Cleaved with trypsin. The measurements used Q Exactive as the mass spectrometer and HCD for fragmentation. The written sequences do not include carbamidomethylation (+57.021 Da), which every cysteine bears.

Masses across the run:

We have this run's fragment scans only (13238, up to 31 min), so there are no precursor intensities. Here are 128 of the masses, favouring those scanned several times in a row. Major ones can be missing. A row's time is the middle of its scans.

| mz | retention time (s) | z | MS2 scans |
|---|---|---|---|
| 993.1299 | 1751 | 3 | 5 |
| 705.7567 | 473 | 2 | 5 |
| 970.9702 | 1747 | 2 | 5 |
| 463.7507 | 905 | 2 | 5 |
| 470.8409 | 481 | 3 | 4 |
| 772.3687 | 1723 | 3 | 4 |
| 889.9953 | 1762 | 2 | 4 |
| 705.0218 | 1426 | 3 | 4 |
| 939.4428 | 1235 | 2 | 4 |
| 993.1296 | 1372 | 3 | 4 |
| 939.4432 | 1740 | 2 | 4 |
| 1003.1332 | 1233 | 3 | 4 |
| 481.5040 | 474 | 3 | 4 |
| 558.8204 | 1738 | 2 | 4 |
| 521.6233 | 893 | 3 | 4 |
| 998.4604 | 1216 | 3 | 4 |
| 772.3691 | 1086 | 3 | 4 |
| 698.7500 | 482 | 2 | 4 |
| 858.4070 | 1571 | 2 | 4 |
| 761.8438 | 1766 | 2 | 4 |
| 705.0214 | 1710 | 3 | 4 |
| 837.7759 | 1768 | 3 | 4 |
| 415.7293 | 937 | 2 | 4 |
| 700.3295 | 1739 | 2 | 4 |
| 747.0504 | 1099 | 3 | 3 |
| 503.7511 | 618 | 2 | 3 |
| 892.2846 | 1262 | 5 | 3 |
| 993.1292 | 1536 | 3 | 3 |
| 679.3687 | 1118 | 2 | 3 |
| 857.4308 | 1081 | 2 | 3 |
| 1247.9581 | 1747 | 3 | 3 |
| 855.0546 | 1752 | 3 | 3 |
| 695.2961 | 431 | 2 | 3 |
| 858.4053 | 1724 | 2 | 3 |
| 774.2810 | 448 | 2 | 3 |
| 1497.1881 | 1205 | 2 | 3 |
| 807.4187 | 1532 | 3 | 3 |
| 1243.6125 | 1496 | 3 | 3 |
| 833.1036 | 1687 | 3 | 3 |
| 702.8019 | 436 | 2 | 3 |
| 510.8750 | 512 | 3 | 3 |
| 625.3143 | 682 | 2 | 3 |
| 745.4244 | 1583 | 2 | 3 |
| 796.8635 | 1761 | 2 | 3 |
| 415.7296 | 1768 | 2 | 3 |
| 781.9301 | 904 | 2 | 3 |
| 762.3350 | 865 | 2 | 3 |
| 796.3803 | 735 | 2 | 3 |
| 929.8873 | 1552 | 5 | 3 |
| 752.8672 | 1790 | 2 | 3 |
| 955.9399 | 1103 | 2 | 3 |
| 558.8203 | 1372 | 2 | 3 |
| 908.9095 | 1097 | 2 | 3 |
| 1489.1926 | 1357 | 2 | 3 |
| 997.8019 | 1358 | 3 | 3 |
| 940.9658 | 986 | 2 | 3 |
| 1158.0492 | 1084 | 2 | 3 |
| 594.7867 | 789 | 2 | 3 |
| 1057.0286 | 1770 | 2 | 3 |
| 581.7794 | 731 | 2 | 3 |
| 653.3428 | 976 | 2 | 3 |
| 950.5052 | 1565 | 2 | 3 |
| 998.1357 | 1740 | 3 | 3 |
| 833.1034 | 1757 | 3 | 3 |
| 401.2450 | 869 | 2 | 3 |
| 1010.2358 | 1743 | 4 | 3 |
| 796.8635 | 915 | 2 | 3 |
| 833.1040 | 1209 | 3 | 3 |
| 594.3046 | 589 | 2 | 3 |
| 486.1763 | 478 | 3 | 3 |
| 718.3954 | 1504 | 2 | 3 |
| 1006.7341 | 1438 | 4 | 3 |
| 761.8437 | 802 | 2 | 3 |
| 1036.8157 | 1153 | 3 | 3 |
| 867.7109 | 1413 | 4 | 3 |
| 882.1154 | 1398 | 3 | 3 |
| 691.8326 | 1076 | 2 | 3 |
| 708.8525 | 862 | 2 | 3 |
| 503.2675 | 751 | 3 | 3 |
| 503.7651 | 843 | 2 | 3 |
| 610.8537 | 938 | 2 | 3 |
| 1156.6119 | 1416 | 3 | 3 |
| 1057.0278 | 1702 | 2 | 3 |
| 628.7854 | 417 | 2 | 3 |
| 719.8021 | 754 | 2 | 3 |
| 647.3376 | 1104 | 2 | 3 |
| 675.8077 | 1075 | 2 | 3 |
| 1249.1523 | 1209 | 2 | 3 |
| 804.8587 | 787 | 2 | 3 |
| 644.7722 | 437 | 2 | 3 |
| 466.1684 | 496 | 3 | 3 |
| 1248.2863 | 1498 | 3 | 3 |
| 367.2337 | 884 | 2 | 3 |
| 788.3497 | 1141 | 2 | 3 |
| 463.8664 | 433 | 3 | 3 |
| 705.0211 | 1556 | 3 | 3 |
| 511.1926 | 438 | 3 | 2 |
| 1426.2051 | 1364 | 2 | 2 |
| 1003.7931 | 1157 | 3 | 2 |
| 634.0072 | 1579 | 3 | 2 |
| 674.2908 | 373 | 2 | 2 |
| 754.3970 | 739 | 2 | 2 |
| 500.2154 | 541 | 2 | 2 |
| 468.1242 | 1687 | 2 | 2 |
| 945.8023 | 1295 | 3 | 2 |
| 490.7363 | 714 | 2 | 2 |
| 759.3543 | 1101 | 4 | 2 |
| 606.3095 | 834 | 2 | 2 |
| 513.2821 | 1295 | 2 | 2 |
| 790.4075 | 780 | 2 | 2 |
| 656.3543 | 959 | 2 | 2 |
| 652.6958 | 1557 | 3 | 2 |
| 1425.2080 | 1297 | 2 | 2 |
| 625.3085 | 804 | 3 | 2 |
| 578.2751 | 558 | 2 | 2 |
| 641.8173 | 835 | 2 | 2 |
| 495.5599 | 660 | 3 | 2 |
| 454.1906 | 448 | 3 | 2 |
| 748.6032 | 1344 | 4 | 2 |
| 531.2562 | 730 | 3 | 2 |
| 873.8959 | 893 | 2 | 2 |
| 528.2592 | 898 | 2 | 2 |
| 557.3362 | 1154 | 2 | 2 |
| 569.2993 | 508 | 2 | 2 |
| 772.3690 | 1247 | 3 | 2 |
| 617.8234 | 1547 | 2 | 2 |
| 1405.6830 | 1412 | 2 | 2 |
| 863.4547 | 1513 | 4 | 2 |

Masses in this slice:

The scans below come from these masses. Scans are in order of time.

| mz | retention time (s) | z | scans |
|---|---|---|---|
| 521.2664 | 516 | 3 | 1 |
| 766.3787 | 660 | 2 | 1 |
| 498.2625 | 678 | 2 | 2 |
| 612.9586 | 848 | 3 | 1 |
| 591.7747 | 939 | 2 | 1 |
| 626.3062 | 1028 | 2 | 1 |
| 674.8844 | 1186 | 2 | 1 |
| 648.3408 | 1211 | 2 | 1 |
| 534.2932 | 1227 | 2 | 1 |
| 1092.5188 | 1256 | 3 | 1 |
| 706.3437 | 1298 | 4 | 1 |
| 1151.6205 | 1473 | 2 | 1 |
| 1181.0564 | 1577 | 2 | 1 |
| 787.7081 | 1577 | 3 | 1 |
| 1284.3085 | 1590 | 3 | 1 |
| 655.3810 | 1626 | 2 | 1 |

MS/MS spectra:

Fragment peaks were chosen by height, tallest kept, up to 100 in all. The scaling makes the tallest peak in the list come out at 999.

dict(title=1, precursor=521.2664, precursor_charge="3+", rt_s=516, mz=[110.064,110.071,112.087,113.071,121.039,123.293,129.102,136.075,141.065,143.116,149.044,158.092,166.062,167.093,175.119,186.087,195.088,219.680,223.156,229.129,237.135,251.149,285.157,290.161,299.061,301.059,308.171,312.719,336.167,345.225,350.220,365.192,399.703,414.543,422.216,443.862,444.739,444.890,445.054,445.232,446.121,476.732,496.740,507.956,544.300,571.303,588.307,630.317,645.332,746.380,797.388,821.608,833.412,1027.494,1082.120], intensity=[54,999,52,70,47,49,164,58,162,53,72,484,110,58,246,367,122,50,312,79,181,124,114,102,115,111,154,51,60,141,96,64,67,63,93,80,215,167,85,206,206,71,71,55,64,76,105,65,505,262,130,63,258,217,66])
Top candidate: NAVHIGHSTGGGEVAR
Reliability: confident
Other contenders: n/a
Fragment matches: 110.071 -> Imm-H | 112.087 -> Imm-R-NH3 | 158.092 -> a(2) | 167.093 -> internal GH-CO | 175.119 -> y(1) | 186.087 -> b(2) | 195.088 -> internal GH | 223.156 -> internal HI-CO | 229.129 -> y(2)-NH3 | 237.135 -> internal VH | 251.149 -> internal HI | 285.157 -> b(3) | 308.171 -> internal AVH | 345.225 -> y(3) | 350.220 -> internal VHI | 365.192 -> b(7)(2+) | 399.703 -> b(8)-H2O(2+) | 422.216 -> b(4) | 445.232 -> internal HIGH | 476.732 -> y(10)-H2O(2+) | 588.307 -> y(6) | 630.317 -> y(13)-H2O(2+) | 645.332 -> y(7) | 746.380 -> y(8) | 833.412 -> y(9) | 1027.494 -> y(11)

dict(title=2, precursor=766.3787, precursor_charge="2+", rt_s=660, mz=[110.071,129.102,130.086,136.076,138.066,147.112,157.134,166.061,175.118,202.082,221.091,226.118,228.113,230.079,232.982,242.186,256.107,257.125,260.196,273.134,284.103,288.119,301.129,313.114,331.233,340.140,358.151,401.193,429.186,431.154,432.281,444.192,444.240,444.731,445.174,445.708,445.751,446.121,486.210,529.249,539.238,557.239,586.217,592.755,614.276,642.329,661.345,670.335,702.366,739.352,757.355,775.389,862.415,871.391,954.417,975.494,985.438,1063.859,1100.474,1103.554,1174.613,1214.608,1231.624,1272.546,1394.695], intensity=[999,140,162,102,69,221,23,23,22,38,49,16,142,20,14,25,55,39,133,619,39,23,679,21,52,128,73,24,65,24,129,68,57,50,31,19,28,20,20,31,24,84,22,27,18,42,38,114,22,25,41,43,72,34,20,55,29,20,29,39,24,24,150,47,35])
Top candidate: HYQKQADGLCRR
Reliability: possible
Other contenders: n/a
Fragment matches: 110.071 -> Imm-H | 136.076 -> Imm-Y | 175.118 -> y(1) | 273.134 -> a(2) | 301.129 -> b(2) | 401.193 -> a(3) | 429.186 -> b(3) | 592.755 -> b(10)-NH3(2+) | 661.345 -> y(5) | 739.352 -> b(6)-NH3 | 871.391 -> b(7) | 975.494 -> y(8) | 1103.554 -> y(9) | 1214.608 -> y(10)-NH3 | 1231.624 -> y(10) | 1394.695 -> y(11)

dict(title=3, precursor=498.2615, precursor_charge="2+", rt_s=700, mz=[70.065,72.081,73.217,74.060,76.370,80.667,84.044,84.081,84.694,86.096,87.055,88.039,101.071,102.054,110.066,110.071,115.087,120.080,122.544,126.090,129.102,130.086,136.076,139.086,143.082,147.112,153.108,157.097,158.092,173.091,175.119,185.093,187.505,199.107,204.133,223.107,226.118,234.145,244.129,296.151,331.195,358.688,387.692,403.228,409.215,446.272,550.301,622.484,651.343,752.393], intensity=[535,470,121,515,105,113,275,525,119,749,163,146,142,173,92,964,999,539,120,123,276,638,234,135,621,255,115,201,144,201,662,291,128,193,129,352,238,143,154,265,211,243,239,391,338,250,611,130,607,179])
Top candidate: AATTTFVER
Reliability: confident
Other contenders: n/a
Fragment matches: 72.081 -> Imm-V | 74.060 -> Imm-T | 84.044 -> Imm-E-H2O | 102.054 -> Imm-E | 115.087 -> a(2) | 120.080 -> Imm-F | 143.082 -> b(2) | 158.092 -> y(1)-NH3 | 175.119 -> y(1) | 226.118 -> b(3)-H2O | 244.129 -> b(3) | 403.228 -> y(3) | 550.301 -> y(4) | 651.343 -> y(5) | 752.393 -> y(6)

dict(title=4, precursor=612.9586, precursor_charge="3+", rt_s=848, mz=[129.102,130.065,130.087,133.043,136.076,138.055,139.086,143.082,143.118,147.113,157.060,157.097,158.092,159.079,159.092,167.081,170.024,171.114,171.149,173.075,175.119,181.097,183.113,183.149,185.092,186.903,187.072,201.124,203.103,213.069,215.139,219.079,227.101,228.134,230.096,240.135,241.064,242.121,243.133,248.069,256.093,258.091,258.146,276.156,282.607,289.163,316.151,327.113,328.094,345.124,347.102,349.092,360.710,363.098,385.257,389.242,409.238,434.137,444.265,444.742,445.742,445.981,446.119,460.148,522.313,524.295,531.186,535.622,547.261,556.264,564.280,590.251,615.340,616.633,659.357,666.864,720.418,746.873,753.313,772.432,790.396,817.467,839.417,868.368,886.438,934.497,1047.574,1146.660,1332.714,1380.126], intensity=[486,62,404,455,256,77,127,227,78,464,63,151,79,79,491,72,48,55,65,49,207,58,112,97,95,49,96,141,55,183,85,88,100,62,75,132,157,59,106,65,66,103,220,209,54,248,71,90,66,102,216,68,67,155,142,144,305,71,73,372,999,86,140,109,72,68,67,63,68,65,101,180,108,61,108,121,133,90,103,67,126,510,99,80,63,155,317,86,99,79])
Top candidate: CPSCDAVLYRPELEK
Reliability: confident
Other contenders: n/a
Fragment matches: 129.102 -> y(1)-H2O | 130.087 -> y(1)-NH3 | 133.043 -> a(1) | 136.076 -> Imm-Y | 147.113 -> y(1) | 230.096 -> a(2) | 258.091 -> b(2) | 258.146 -> y(2)-H2O | 276.156 -> y(2) | 327.113 -> b(3)-H2O | 345.124 -> b(3) | 347.102 -> internal CDA | 363.098 -> internal SCD | 389.242 -> y(3) | 434.137 -> internal SCDA | 460.148 -> internal PSCD | 524.295 -> y(8)(2+) | 531.186 -> internal PSCDA | 615.340 -> y(5) | 666.864 -> y(11)(2+) | 746.873 -> y(12)(2+) | 790.396 -> y(13)(2+) | 934.497 -> y(7) | 1047.574 -> y(8) | 1146.660 -> y(9) | 1332.714 -> y(11)

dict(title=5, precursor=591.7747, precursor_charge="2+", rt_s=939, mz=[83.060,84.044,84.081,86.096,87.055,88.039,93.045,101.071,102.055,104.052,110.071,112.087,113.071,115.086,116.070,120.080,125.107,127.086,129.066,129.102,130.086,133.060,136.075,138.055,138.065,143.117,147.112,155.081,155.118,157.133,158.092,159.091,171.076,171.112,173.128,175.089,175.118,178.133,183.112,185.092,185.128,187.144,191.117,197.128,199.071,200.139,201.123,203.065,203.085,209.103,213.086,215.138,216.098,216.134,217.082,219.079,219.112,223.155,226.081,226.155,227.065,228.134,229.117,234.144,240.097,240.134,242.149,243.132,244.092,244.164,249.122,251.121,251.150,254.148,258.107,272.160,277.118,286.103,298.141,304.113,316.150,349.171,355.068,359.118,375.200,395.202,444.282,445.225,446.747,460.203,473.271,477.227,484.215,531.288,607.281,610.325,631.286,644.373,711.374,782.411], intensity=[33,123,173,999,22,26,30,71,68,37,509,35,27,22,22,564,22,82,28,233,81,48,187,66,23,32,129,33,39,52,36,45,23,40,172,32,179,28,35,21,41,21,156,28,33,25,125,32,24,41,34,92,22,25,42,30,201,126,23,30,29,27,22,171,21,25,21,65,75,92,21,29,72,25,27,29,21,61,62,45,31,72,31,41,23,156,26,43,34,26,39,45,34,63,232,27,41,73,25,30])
Top candidate: FALEDPDYGR
Reliability: probable
Other contenders: n/a
Fragment matches: 84.044 -> Imm-E-H2O | 86.096 -> Imm-L/I | 88.039 -> Imm-D | 102.055 -> Imm-E | 112.087 -> Imm-R-NH3 | 120.080 -> Imm-F | 136.075 -> Imm-Y | 158.092 -> y(1)-NH3 | 175.118 -> y(1) | 191.117 -> a(2) | 219.112 -> b(2) | 395.202 -> y(3) | 607.281 -> y(5)

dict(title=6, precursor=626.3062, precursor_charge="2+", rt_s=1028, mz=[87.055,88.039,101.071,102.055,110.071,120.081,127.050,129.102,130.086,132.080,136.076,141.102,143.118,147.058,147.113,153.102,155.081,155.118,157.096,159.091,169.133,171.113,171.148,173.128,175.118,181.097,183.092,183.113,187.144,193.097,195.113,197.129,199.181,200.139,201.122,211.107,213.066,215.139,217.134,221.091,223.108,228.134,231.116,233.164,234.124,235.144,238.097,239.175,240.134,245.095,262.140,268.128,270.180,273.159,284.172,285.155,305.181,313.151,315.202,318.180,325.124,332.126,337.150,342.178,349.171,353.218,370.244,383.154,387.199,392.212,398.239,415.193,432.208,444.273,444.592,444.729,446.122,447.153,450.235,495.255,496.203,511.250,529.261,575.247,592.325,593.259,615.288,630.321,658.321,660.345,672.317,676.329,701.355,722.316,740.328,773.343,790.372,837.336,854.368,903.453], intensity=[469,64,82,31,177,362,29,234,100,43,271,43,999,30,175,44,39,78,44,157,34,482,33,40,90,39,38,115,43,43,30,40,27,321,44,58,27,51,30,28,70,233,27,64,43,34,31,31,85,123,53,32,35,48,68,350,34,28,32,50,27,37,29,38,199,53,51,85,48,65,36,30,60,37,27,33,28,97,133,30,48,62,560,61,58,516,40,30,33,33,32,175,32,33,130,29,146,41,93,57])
Top candidate: GLNLNFPM[+15.9949]SDK
Reliability: confident
Other contenders: n/a
Fragment matches: 87.055 -> Imm-N | 88.039 -> Imm-D | 120.081 -> Imm-F | 129.102 -> y(1)-H2O | 130.086 -> y(1)-NH3 | 143.118 -> a(2) | 147.113 -> y(1) | 153.102 -> b(2)-H2O | 171.113 -> b(2) | 262.140 -> y(2) | 268.128 -> b(3)-NH3 | 285.155 -> b(3) | 332.126 -> internal PM[+15.9949]S | 342.178 -> internal NLN | 349.171 -> y(3) | 370.244 -> a(4) | 398.239 -> b(4) | 432.208 -> y(4)-CH4SO | 447.153 -> internal PM[+15.9949]SD | 495.255 -> b(5)-NH3 | 496.203 -> y(4) | 529.261 -> y(5)-CH4SO | 575.247 -> y(5)-H2O | 593.259 -> y(5) | 676.329 -> y(6)-CH4SO | 722.316 -> y(6)-H2O | 740.328 -> y(6) | 790.372 -> y(7)-CH4SO | 837.336 -> y(7)-NH3 | 854.368 -> y(7) | 903.453 -> y(8)-CH4SO

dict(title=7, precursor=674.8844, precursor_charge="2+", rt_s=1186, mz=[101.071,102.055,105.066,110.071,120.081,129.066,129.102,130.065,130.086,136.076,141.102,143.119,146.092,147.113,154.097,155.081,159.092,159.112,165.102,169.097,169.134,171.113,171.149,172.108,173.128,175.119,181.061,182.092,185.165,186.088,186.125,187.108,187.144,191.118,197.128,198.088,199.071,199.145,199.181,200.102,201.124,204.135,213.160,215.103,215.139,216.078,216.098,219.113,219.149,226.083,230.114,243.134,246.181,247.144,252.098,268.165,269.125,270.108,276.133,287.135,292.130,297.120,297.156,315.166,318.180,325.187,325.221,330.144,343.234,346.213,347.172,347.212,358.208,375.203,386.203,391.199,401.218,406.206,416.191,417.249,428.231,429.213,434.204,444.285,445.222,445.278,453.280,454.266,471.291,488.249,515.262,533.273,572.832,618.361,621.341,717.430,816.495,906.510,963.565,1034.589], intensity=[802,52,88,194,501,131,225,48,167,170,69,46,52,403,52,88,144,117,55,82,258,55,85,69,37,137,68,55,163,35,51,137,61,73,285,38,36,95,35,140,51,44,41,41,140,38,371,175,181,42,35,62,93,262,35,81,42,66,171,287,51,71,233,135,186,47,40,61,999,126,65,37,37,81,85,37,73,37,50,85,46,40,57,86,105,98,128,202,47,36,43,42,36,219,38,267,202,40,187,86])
Top candidate: VSQAFVVFQPVK
Reliability: confident
Other contenders: n/a
Fragment matches: 101.071 -> Imm-Q | 120.081 -> Imm-F | 129.102 -> y(1)-H2O | 130.086 -> y(1)-NH3 | 147.113 -> y(1) | 159.112 -> a(2) | 169.097 -> b(2)-H2O | 187.108 -> b(2) | 246.181 -> y(2) | 269.125 -> internal SQA-H2O | 287.135 -> internal SQA | 297.156 -> b(3)-H2O | 315.166 -> b(3) | 318.180 -> internal AFV | 325.187 -> internal QPV | 325.221 -> y(3)-H2O | 343.234 -> y(3) | 346.213 -> internal FVV | 347.172 -> internal QAF | 358.208 -> a(4) | 375.203 -> internal VFQ | 386.203 -> b(4) | 417.249 -> internal AFVV | 434.204 -> internal SQAF | 453.280 -> y(4)-H2O | 454.266 -> y(4)-NH3 | 471.291 -> y(4) | 515.262 -> b(5)-H2O | 533.273 -> b(5) | 618.361 -> y(5) | 717.430 -> y(6) | 816.495 -> y(7) | 963.565 -> y(8)

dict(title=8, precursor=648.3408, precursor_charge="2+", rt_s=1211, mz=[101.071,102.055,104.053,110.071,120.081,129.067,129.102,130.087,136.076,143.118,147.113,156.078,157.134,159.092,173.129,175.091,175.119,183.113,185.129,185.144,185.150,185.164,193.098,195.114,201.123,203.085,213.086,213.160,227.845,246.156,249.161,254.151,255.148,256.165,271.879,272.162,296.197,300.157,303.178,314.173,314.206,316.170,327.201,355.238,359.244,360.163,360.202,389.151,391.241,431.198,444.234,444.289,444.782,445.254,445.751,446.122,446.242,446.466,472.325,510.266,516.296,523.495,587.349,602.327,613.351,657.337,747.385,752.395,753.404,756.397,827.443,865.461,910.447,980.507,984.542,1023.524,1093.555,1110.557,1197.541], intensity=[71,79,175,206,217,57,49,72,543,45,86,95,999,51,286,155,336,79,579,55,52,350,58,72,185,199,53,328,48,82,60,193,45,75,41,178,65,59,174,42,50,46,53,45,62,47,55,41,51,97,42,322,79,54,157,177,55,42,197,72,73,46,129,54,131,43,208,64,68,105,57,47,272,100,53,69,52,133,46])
Top candidate: AISLYCDLIAR isolated at M+1
Reliability: probable
Other contenders: n/a
Fragment matches: 136.076 -> Imm-Y | 157.134 -> a(2) | 175.119 -> y(1) | 185.129 -> b(2) | 246.156 -> y(2) | 254.151 -> b(3)-H2O | 272.162 -> b(3) | 296.197 -> internal ISL-H2O | 314.206 -> internal ISL | 359.244 -> y(3) | 389.151 -> internal CDL | 472.325 -> y(4) | 587.349 -> y(5) | 747.385 -> y(6) | 910.447 -> y(7) | 1023.524 -> y(8) | 1093.555 -> y(9)-NH3 | 1110.557 -> y(9)

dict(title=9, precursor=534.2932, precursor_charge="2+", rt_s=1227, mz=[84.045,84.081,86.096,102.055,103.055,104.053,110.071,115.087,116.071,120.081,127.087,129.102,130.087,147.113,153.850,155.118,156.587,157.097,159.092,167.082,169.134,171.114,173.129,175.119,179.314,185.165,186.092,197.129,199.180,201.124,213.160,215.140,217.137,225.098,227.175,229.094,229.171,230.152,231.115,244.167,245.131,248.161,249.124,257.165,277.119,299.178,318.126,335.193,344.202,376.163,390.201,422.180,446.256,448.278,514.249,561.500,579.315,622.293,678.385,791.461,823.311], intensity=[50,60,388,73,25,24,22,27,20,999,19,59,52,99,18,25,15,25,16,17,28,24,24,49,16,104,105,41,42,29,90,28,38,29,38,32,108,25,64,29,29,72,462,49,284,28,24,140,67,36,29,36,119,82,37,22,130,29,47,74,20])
Top candidate: FELVMLSTK
Reliability: confident
Other contenders: n/a
Fragment matches: 84.045 -> Imm-E-H2O | 84.081 -> Imm-K-NH3 | 86.096 -> Imm-L/I | 102.055 -> Imm-E | 104.053 -> Imm-M | 120.081 -> Imm-F | 129.102 -> y(1)-H2O | 130.087 -> y(1)-NH3 | 147.113 -> y(1) | 173.129 -> internal LS-CO | 185.165 -> internal LV-CO | 201.124 -> internal LS | 213.160 -> internal LV | 217.137 -> internal ML-CO | 230.152 -> y(2)-H2O | 231.115 -> internal VM | 245.131 -> internal ML | 248.161 -> y(2) | 249.124 -> a(2) | 277.119 -> b(2) | 335.193 -> y(3) | 344.202 -> internal LVM | 390.201 -> b(3) | 448.278 -> y(4) | 579.315 -> y(5) | 678.385 -> y(6) | 791.461 -> y(7)

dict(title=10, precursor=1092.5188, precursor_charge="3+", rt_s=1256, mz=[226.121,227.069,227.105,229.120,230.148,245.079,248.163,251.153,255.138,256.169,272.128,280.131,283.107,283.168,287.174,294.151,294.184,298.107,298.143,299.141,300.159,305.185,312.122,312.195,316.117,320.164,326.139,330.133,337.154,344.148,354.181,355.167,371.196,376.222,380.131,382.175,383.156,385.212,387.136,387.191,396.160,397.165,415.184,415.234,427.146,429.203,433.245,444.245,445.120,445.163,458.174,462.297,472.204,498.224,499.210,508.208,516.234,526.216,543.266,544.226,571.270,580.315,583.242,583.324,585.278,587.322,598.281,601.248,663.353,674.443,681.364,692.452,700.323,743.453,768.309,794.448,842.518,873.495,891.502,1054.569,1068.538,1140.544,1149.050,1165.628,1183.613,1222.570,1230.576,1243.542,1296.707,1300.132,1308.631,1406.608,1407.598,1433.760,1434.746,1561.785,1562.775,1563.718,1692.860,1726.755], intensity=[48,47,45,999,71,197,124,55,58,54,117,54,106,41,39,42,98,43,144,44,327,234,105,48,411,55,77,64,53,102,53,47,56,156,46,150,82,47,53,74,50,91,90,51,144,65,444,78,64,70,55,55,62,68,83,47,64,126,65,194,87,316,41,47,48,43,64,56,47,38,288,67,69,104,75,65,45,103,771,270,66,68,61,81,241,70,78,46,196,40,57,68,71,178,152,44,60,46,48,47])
Top candidate: not identified

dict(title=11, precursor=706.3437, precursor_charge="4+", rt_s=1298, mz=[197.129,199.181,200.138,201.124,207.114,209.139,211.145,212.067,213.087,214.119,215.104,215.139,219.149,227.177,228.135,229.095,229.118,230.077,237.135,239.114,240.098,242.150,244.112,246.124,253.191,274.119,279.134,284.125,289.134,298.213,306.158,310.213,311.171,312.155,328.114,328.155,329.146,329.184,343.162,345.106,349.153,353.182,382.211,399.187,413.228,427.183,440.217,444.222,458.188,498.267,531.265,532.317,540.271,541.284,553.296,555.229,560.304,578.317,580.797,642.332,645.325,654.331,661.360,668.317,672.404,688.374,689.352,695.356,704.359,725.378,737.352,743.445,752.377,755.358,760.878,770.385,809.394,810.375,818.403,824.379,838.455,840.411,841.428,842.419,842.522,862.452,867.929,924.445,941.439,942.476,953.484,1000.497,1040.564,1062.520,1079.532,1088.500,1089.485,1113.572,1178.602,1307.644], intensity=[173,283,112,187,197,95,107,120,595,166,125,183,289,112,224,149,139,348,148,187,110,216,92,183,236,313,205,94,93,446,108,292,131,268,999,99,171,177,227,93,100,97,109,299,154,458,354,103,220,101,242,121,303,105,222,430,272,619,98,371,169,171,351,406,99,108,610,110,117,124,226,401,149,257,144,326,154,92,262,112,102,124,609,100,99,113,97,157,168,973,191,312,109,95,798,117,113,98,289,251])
Top candidate: unidentified

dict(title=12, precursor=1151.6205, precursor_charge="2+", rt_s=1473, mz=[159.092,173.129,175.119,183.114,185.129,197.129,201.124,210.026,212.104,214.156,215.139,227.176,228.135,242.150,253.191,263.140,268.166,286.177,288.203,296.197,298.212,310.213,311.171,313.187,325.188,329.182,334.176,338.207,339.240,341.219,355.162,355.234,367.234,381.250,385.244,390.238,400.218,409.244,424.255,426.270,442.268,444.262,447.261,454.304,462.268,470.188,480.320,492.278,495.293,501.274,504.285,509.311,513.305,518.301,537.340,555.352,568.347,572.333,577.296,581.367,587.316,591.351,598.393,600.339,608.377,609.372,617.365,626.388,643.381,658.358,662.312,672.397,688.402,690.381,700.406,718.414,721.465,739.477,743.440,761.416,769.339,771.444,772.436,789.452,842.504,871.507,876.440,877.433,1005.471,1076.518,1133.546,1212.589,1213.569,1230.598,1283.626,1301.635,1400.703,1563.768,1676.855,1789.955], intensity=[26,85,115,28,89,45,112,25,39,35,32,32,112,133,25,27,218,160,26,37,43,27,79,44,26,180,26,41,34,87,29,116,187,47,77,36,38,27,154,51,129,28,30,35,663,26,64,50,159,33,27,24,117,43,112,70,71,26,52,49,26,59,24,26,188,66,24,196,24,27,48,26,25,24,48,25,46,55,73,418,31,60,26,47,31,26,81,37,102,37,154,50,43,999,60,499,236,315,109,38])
Top candidate: AITVQLIYVAPGAEDALDSSLR
Reliability: confident
Other contenders: n/a
Fragment matches: 173.129 -> internal TV-CO | 175.119 -> y(1) | 183.114 -> internal TV-H2O | 185.129 -> b(2) | 197.129 -> internal IT-H2O | 201.124 -> internal TV | 214.156 -> internal QL-CO | 215.139 -> internal IT | 227.176 -> internal LI | 228.135 -> internal VQ | 242.150 -> internal QL | 263.140 -> internal YV | 268.166 -> b(3)-H2O | 286.177 -> b(3) | 288.203 -> y(2) | 311.171 -> internal TVQ-H2O | 325.188 -> internal VAPG | 329.182 -> internal TVQ | 334.176 -> internal YVA | 341.219 -> internal VQL | 355.162 -> internal PGAE | 355.234 -> internal QLI | 367.234 -> b(4)-H2O | 385.244 -> b(4) | 390.238 -> internal LIY | 442.268 -> internal ITVQ | 444.262 -> y(4)-H2O | 447.261 -> internal IYVA | 454.304 -> internal VQLI | 462.268 -> y(4) | 470.188 -> internal PGAED | 495.293 -> b(5)-H2O | 513.305 -> b(5) | 518.301 -> internal QLIY | 577.296 -> y(5) | 598.393 -> a(6) | 608.377 -> b(6)-H2O | 626.388 -> b(6) | 690.381 -> y(6) | 721.465 -> b(7)-H2O | 739.477 -> b(7) | 761.416 -> y(7) | 876.440 -> y(8) | 1076.518 -> y(10) | 1133.546 -> y(11) | 1212.589 -> y(12)-H2O | 1213.569 -> y(12)-NH3 | 1230.598 -> y(12) | 1283.626 -> y(13)-H2O | 1301.635 -> y(13) | 1400.703 -> y(14) | 1563.768 -> y(15) | 1676.855 -> y(16)

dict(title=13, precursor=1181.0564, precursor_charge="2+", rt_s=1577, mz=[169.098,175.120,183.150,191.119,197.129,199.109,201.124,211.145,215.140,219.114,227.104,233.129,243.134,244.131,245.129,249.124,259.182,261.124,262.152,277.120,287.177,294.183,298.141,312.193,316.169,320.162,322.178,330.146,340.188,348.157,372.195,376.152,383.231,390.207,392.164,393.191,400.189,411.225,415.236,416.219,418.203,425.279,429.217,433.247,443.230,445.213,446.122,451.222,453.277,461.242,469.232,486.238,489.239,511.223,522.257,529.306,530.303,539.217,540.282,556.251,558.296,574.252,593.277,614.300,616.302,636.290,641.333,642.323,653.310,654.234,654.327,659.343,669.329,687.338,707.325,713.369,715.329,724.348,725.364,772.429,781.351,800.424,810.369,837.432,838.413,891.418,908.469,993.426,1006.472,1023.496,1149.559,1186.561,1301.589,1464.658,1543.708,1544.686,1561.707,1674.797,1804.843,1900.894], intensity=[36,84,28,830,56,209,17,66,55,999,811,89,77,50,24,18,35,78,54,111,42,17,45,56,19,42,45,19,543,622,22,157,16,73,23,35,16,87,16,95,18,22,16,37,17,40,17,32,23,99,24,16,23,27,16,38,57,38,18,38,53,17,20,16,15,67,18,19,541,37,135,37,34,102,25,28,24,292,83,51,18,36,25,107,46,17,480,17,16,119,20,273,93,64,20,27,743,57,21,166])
Top candidate: AFELPELPYDYDALAPYMSR
Reliability: confident
Other contenders: n/a
Fragment matches: 169.098 -> internal AP | 175.120 -> y(1) | 183.150 -> internal LP-CO | 191.119 -> a(2) | 199.109 -> internal PE-CO | 211.145 -> internal LP | 215.140 -> internal EL-CO | 219.114 -> b(2) | 227.104 -> internal PE | 233.129 -> internal PY-CO | 243.134 -> internal EL | 249.124 -> internal FE-CO | 261.124 -> internal PY | 262.152 -> y(2) | 277.120 -> internal FE | 320.162 -> a(3) | 322.178 -> internal ELP-H2O | 330.146 -> b(3)-H2O | 340.188 -> internal ELP | 348.157 -> b(3) | 372.195 -> internal FEL-H2O | 376.152 -> internal PYD | 390.207 -> internal FEL | 392.164 -> internal PYM | 393.191 -> y(3) | 433.247 -> a(4) | 443.230 -> b(4)-H2O | 461.242 -> b(4) | 469.232 -> internal ELPE | 489.239 -> internal LPYD | 530.303 -> a(5) | 539.217 -> internal PYDY | 540.282 -> b(5)-H2O | 558.296 -> b(5) | 636.290 -> y(5)-NH3 | 653.310 -> y(5) | 659.343 -> a(6) | 669.329 -> b(6)-H2O | 687.338 -> b(6) | 707.325 -> y(6)-NH3 | 715.329 -> internal PELPYD | 724.348 -> y(6) | 772.429 -> a(7) | 781.351 -> y(13)(2+) | 800.424 -> b(7) | 837.432 -> y(7) | 908.469 -> y(8) | 1006.472 -> y(9)-NH3 | 1023.496 -> y(9) | 1186.561 -> y(10) | 1301.589 -> y(11) | 1464.658 -> y(12) | 1543.708 -> y(13)-H2O | 1544.686 -> y(13)-NH3 | 1561.707 -> y(13) | 1674.797 -> y(14) | 1900.894 -> y(16)

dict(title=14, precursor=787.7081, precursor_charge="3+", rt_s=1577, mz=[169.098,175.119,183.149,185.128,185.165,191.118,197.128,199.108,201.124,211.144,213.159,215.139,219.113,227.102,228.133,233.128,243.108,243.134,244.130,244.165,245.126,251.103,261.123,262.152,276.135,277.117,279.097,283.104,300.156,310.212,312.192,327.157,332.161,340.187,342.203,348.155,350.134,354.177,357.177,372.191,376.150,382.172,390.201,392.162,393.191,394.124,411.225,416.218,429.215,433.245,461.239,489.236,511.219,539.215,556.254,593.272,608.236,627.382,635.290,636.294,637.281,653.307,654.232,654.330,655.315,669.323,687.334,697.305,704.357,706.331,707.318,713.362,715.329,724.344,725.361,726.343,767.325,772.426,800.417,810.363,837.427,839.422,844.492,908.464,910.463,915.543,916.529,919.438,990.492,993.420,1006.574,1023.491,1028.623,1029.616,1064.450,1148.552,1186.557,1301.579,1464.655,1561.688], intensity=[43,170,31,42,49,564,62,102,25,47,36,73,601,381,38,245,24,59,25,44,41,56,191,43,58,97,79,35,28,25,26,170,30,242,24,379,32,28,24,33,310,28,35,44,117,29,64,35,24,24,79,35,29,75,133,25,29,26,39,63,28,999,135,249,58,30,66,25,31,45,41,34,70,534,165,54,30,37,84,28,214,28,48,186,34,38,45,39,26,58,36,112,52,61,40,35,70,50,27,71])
The same neutral mass as scan 13, in a different charge state and at about the same time. Shared peaks include scan 13's y(6), y(7), y(8), y(9), y(10), y(11), y(12) and y(13).
Top candidate: AFELPELPYDYDALAPYMSR
Reliability: confident
Other contenders: n/a
Fragment matches: 169.098 -> internal AP | 175.119 -> y(1) | 183.149 -> internal LP-CO | 185.128 -> internal AL | 191.118 -> a(2) | 199.108 -> internal PE-CO | 211.144 -> internal LP | 215.139 -> internal EL-CO | 219.113 -> b(2) | 227.102 -> internal PE | 233.128 -> internal PY-CO | 243.134 -> internal EL | 245.126 -> y(2)-NH3 | 251.103 -> internal YD-CO | 261.123 -> internal PY | 262.152 -> y(2) | 277.117 -> internal FE | 279.097 -> internal YD | 300.156 -> internal DAL | 327.157 -> y(5)(2+) | 332.161 -> internal APY | 340.187 -> internal ELP | 348.155 -> b(3) | 350.134 -> internal YDA | 372.191 -> internal FEL-H2O | 376.150 -> internal PYD | 390.201 -> internal FEL | 392.162 -> internal PYM | 393.191 -> y(3) | 394.124 -> internal DYD | 433.245 -> a(4) | 461.239 -> b(4) | 489.236 -> internal LPYD | 539.215 -> internal PYDY | 556.254 -> y(4) | 635.290 -> y(5)-H2O | 653.307 -> y(5) | 669.323 -> b(6)-H2O | 687.334 -> b(6) | 706.331 -> y(6)-H2O | 707.318 -> y(6)-NH3 | 715.329 -> internal PELPYD | 724.344 -> y(6) | 772.426 -> a(7) | 800.417 -> b(7) | 837.427 -> y(7) | 908.464 -> y(8) | 1023.491 -> y(9) | 1186.557 -> y(10) | 1301.579 -> y(11) | 1464.655 -> y(12) | 1561.688 -> y(13)

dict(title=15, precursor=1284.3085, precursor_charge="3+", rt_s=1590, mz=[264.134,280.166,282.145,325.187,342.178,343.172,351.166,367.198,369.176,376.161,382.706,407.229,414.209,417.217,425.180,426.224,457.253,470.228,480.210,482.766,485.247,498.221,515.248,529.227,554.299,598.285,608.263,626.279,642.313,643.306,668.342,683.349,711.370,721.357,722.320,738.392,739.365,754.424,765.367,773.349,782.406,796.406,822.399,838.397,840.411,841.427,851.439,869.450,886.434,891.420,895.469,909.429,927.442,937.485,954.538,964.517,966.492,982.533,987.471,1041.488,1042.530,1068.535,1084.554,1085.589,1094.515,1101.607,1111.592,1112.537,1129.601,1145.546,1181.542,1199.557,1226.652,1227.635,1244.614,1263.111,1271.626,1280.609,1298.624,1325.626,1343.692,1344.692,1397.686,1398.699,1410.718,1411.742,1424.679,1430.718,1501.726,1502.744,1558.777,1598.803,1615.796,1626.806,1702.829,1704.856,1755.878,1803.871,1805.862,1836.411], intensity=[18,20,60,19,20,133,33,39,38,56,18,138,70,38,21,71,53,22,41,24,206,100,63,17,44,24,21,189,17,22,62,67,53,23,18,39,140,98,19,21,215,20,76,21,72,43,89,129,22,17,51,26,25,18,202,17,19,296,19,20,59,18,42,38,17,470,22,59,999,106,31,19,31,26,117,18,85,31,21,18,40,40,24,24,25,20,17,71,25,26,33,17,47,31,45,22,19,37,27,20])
Top candidate: CSAAAISVMVPN[+0.9840]SLGPAELLLHYGTEAQRQHYLPR
Reliability: unlikely
Other contenders: CSAAAISVMVPNSLGPAELLLHYGTEAQRQHYLPR isolated at M+1 (unlikely); GGHFGVPPAGYSGAVPQSEAGTKAGPAGGRPADTMWRVR isolated at M+1 (unlikely)
Fragment matches under the best match: 407.229 -> y(6)(2+) | 668.342 -> y(5)-NH3 | 796.406 -> y(6)-NH3 | 891.420 -> b(9) | 982.533 -> y(16)-H2O(2+) | 1398.699 -> y(11) | 1755.878 -> y(14)

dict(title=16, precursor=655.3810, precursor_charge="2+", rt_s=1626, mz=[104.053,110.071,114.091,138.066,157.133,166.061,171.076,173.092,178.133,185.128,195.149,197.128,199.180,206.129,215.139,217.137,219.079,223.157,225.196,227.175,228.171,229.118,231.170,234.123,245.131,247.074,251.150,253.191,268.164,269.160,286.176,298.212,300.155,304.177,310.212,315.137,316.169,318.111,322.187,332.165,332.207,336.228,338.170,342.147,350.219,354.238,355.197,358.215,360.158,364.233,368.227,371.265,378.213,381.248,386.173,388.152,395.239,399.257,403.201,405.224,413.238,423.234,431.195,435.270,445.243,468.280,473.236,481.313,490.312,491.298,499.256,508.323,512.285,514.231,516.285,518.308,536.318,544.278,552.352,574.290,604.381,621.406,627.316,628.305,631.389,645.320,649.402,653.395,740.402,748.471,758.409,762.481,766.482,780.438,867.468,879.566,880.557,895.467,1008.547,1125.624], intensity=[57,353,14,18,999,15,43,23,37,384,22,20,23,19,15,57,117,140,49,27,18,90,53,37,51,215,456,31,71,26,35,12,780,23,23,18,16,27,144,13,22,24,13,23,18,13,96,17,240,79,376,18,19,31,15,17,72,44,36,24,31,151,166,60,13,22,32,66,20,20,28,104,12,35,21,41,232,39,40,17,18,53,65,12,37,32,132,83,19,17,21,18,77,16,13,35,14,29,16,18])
Top candidate: AIDMLLTALHLV
Reliability: confident
Other contenders: n/a
Fragment matches: 104.053 -> Imm-M | 110.071 -> Imm-H | 157.133 -> a(2) | 173.092 -> internal TA | 185.128 -> b(2) | 197.128 -> internal LT-H2O | 199.180 -> internal LL-CO | 215.139 -> internal LT | 217.137 -> internal ML-CO | 219.079 -> internal DM-CO | 223.157 -> internal LH-CO | 227.175 -> internal LL | 229.118 -> internal ID | 231.170 -> y(2) | 245.131 -> internal ML | 247.074 -> internal DM | 251.150 -> internal LH | 268.164 -> internal LTA-H2O | 286.176 -> internal LTA | 300.155 -> b(3) | 322.187 -> internal ALH | 350.219 -> y(3)-H2O | 358.215 -> internal MLL | 360.158 -> internal IDM | 364.233 -> internal LHL | 368.227 -> y(3) | 399.257 -> internal LLTA | 403.201 -> a(4) | 423.234 -> internal TALH | 431.195 -> b(4) | 435.270 -> internal ALHL | 481.313 -> y(4) | 516.285 -> a(5) | 544.278 -> b(5) | 552.352 -> y(5) | 653.395 -> y(6) | 740.402 -> b(7)-H2O | 748.471 -> y(7)-H2O | 758.409 -> b(7) | 766.482 -> y(7) | 879.566 -> y(8) | 1125.624 -> y(10)

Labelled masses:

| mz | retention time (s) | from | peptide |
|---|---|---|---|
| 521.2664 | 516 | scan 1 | NAVHIGHSTGGGEVAR |
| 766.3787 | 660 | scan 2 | HYQKQADGLCRR (uncertain) |
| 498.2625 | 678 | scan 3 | AATTTFVER |
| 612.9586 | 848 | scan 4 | CPSCDAVLYRPELEK |
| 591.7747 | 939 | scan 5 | FALEDPDYGR |
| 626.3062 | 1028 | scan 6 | GLNLNFPM[+15.9949]SDK |
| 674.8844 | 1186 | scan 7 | VSQAFVVFQPVK |
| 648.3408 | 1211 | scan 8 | AISLYCDLIAR isolated at M+1 |
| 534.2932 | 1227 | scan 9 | FELVMLSTK |
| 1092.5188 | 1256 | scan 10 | not assigned |
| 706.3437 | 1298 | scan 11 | not assigned |
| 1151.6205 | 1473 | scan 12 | AITVQLIYVAPGAEDALDSSLR |
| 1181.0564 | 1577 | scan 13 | AFELPELPYDYDALAPYMSR |
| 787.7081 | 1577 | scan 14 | AFELPELPYDYDALAPYMSR |
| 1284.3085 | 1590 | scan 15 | CSAAAISVMVPN[+0.9840]SLGPAELLLHYGTEAQRQHYLPR (only a guess) |
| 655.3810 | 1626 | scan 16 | AIDMLLTALHLV |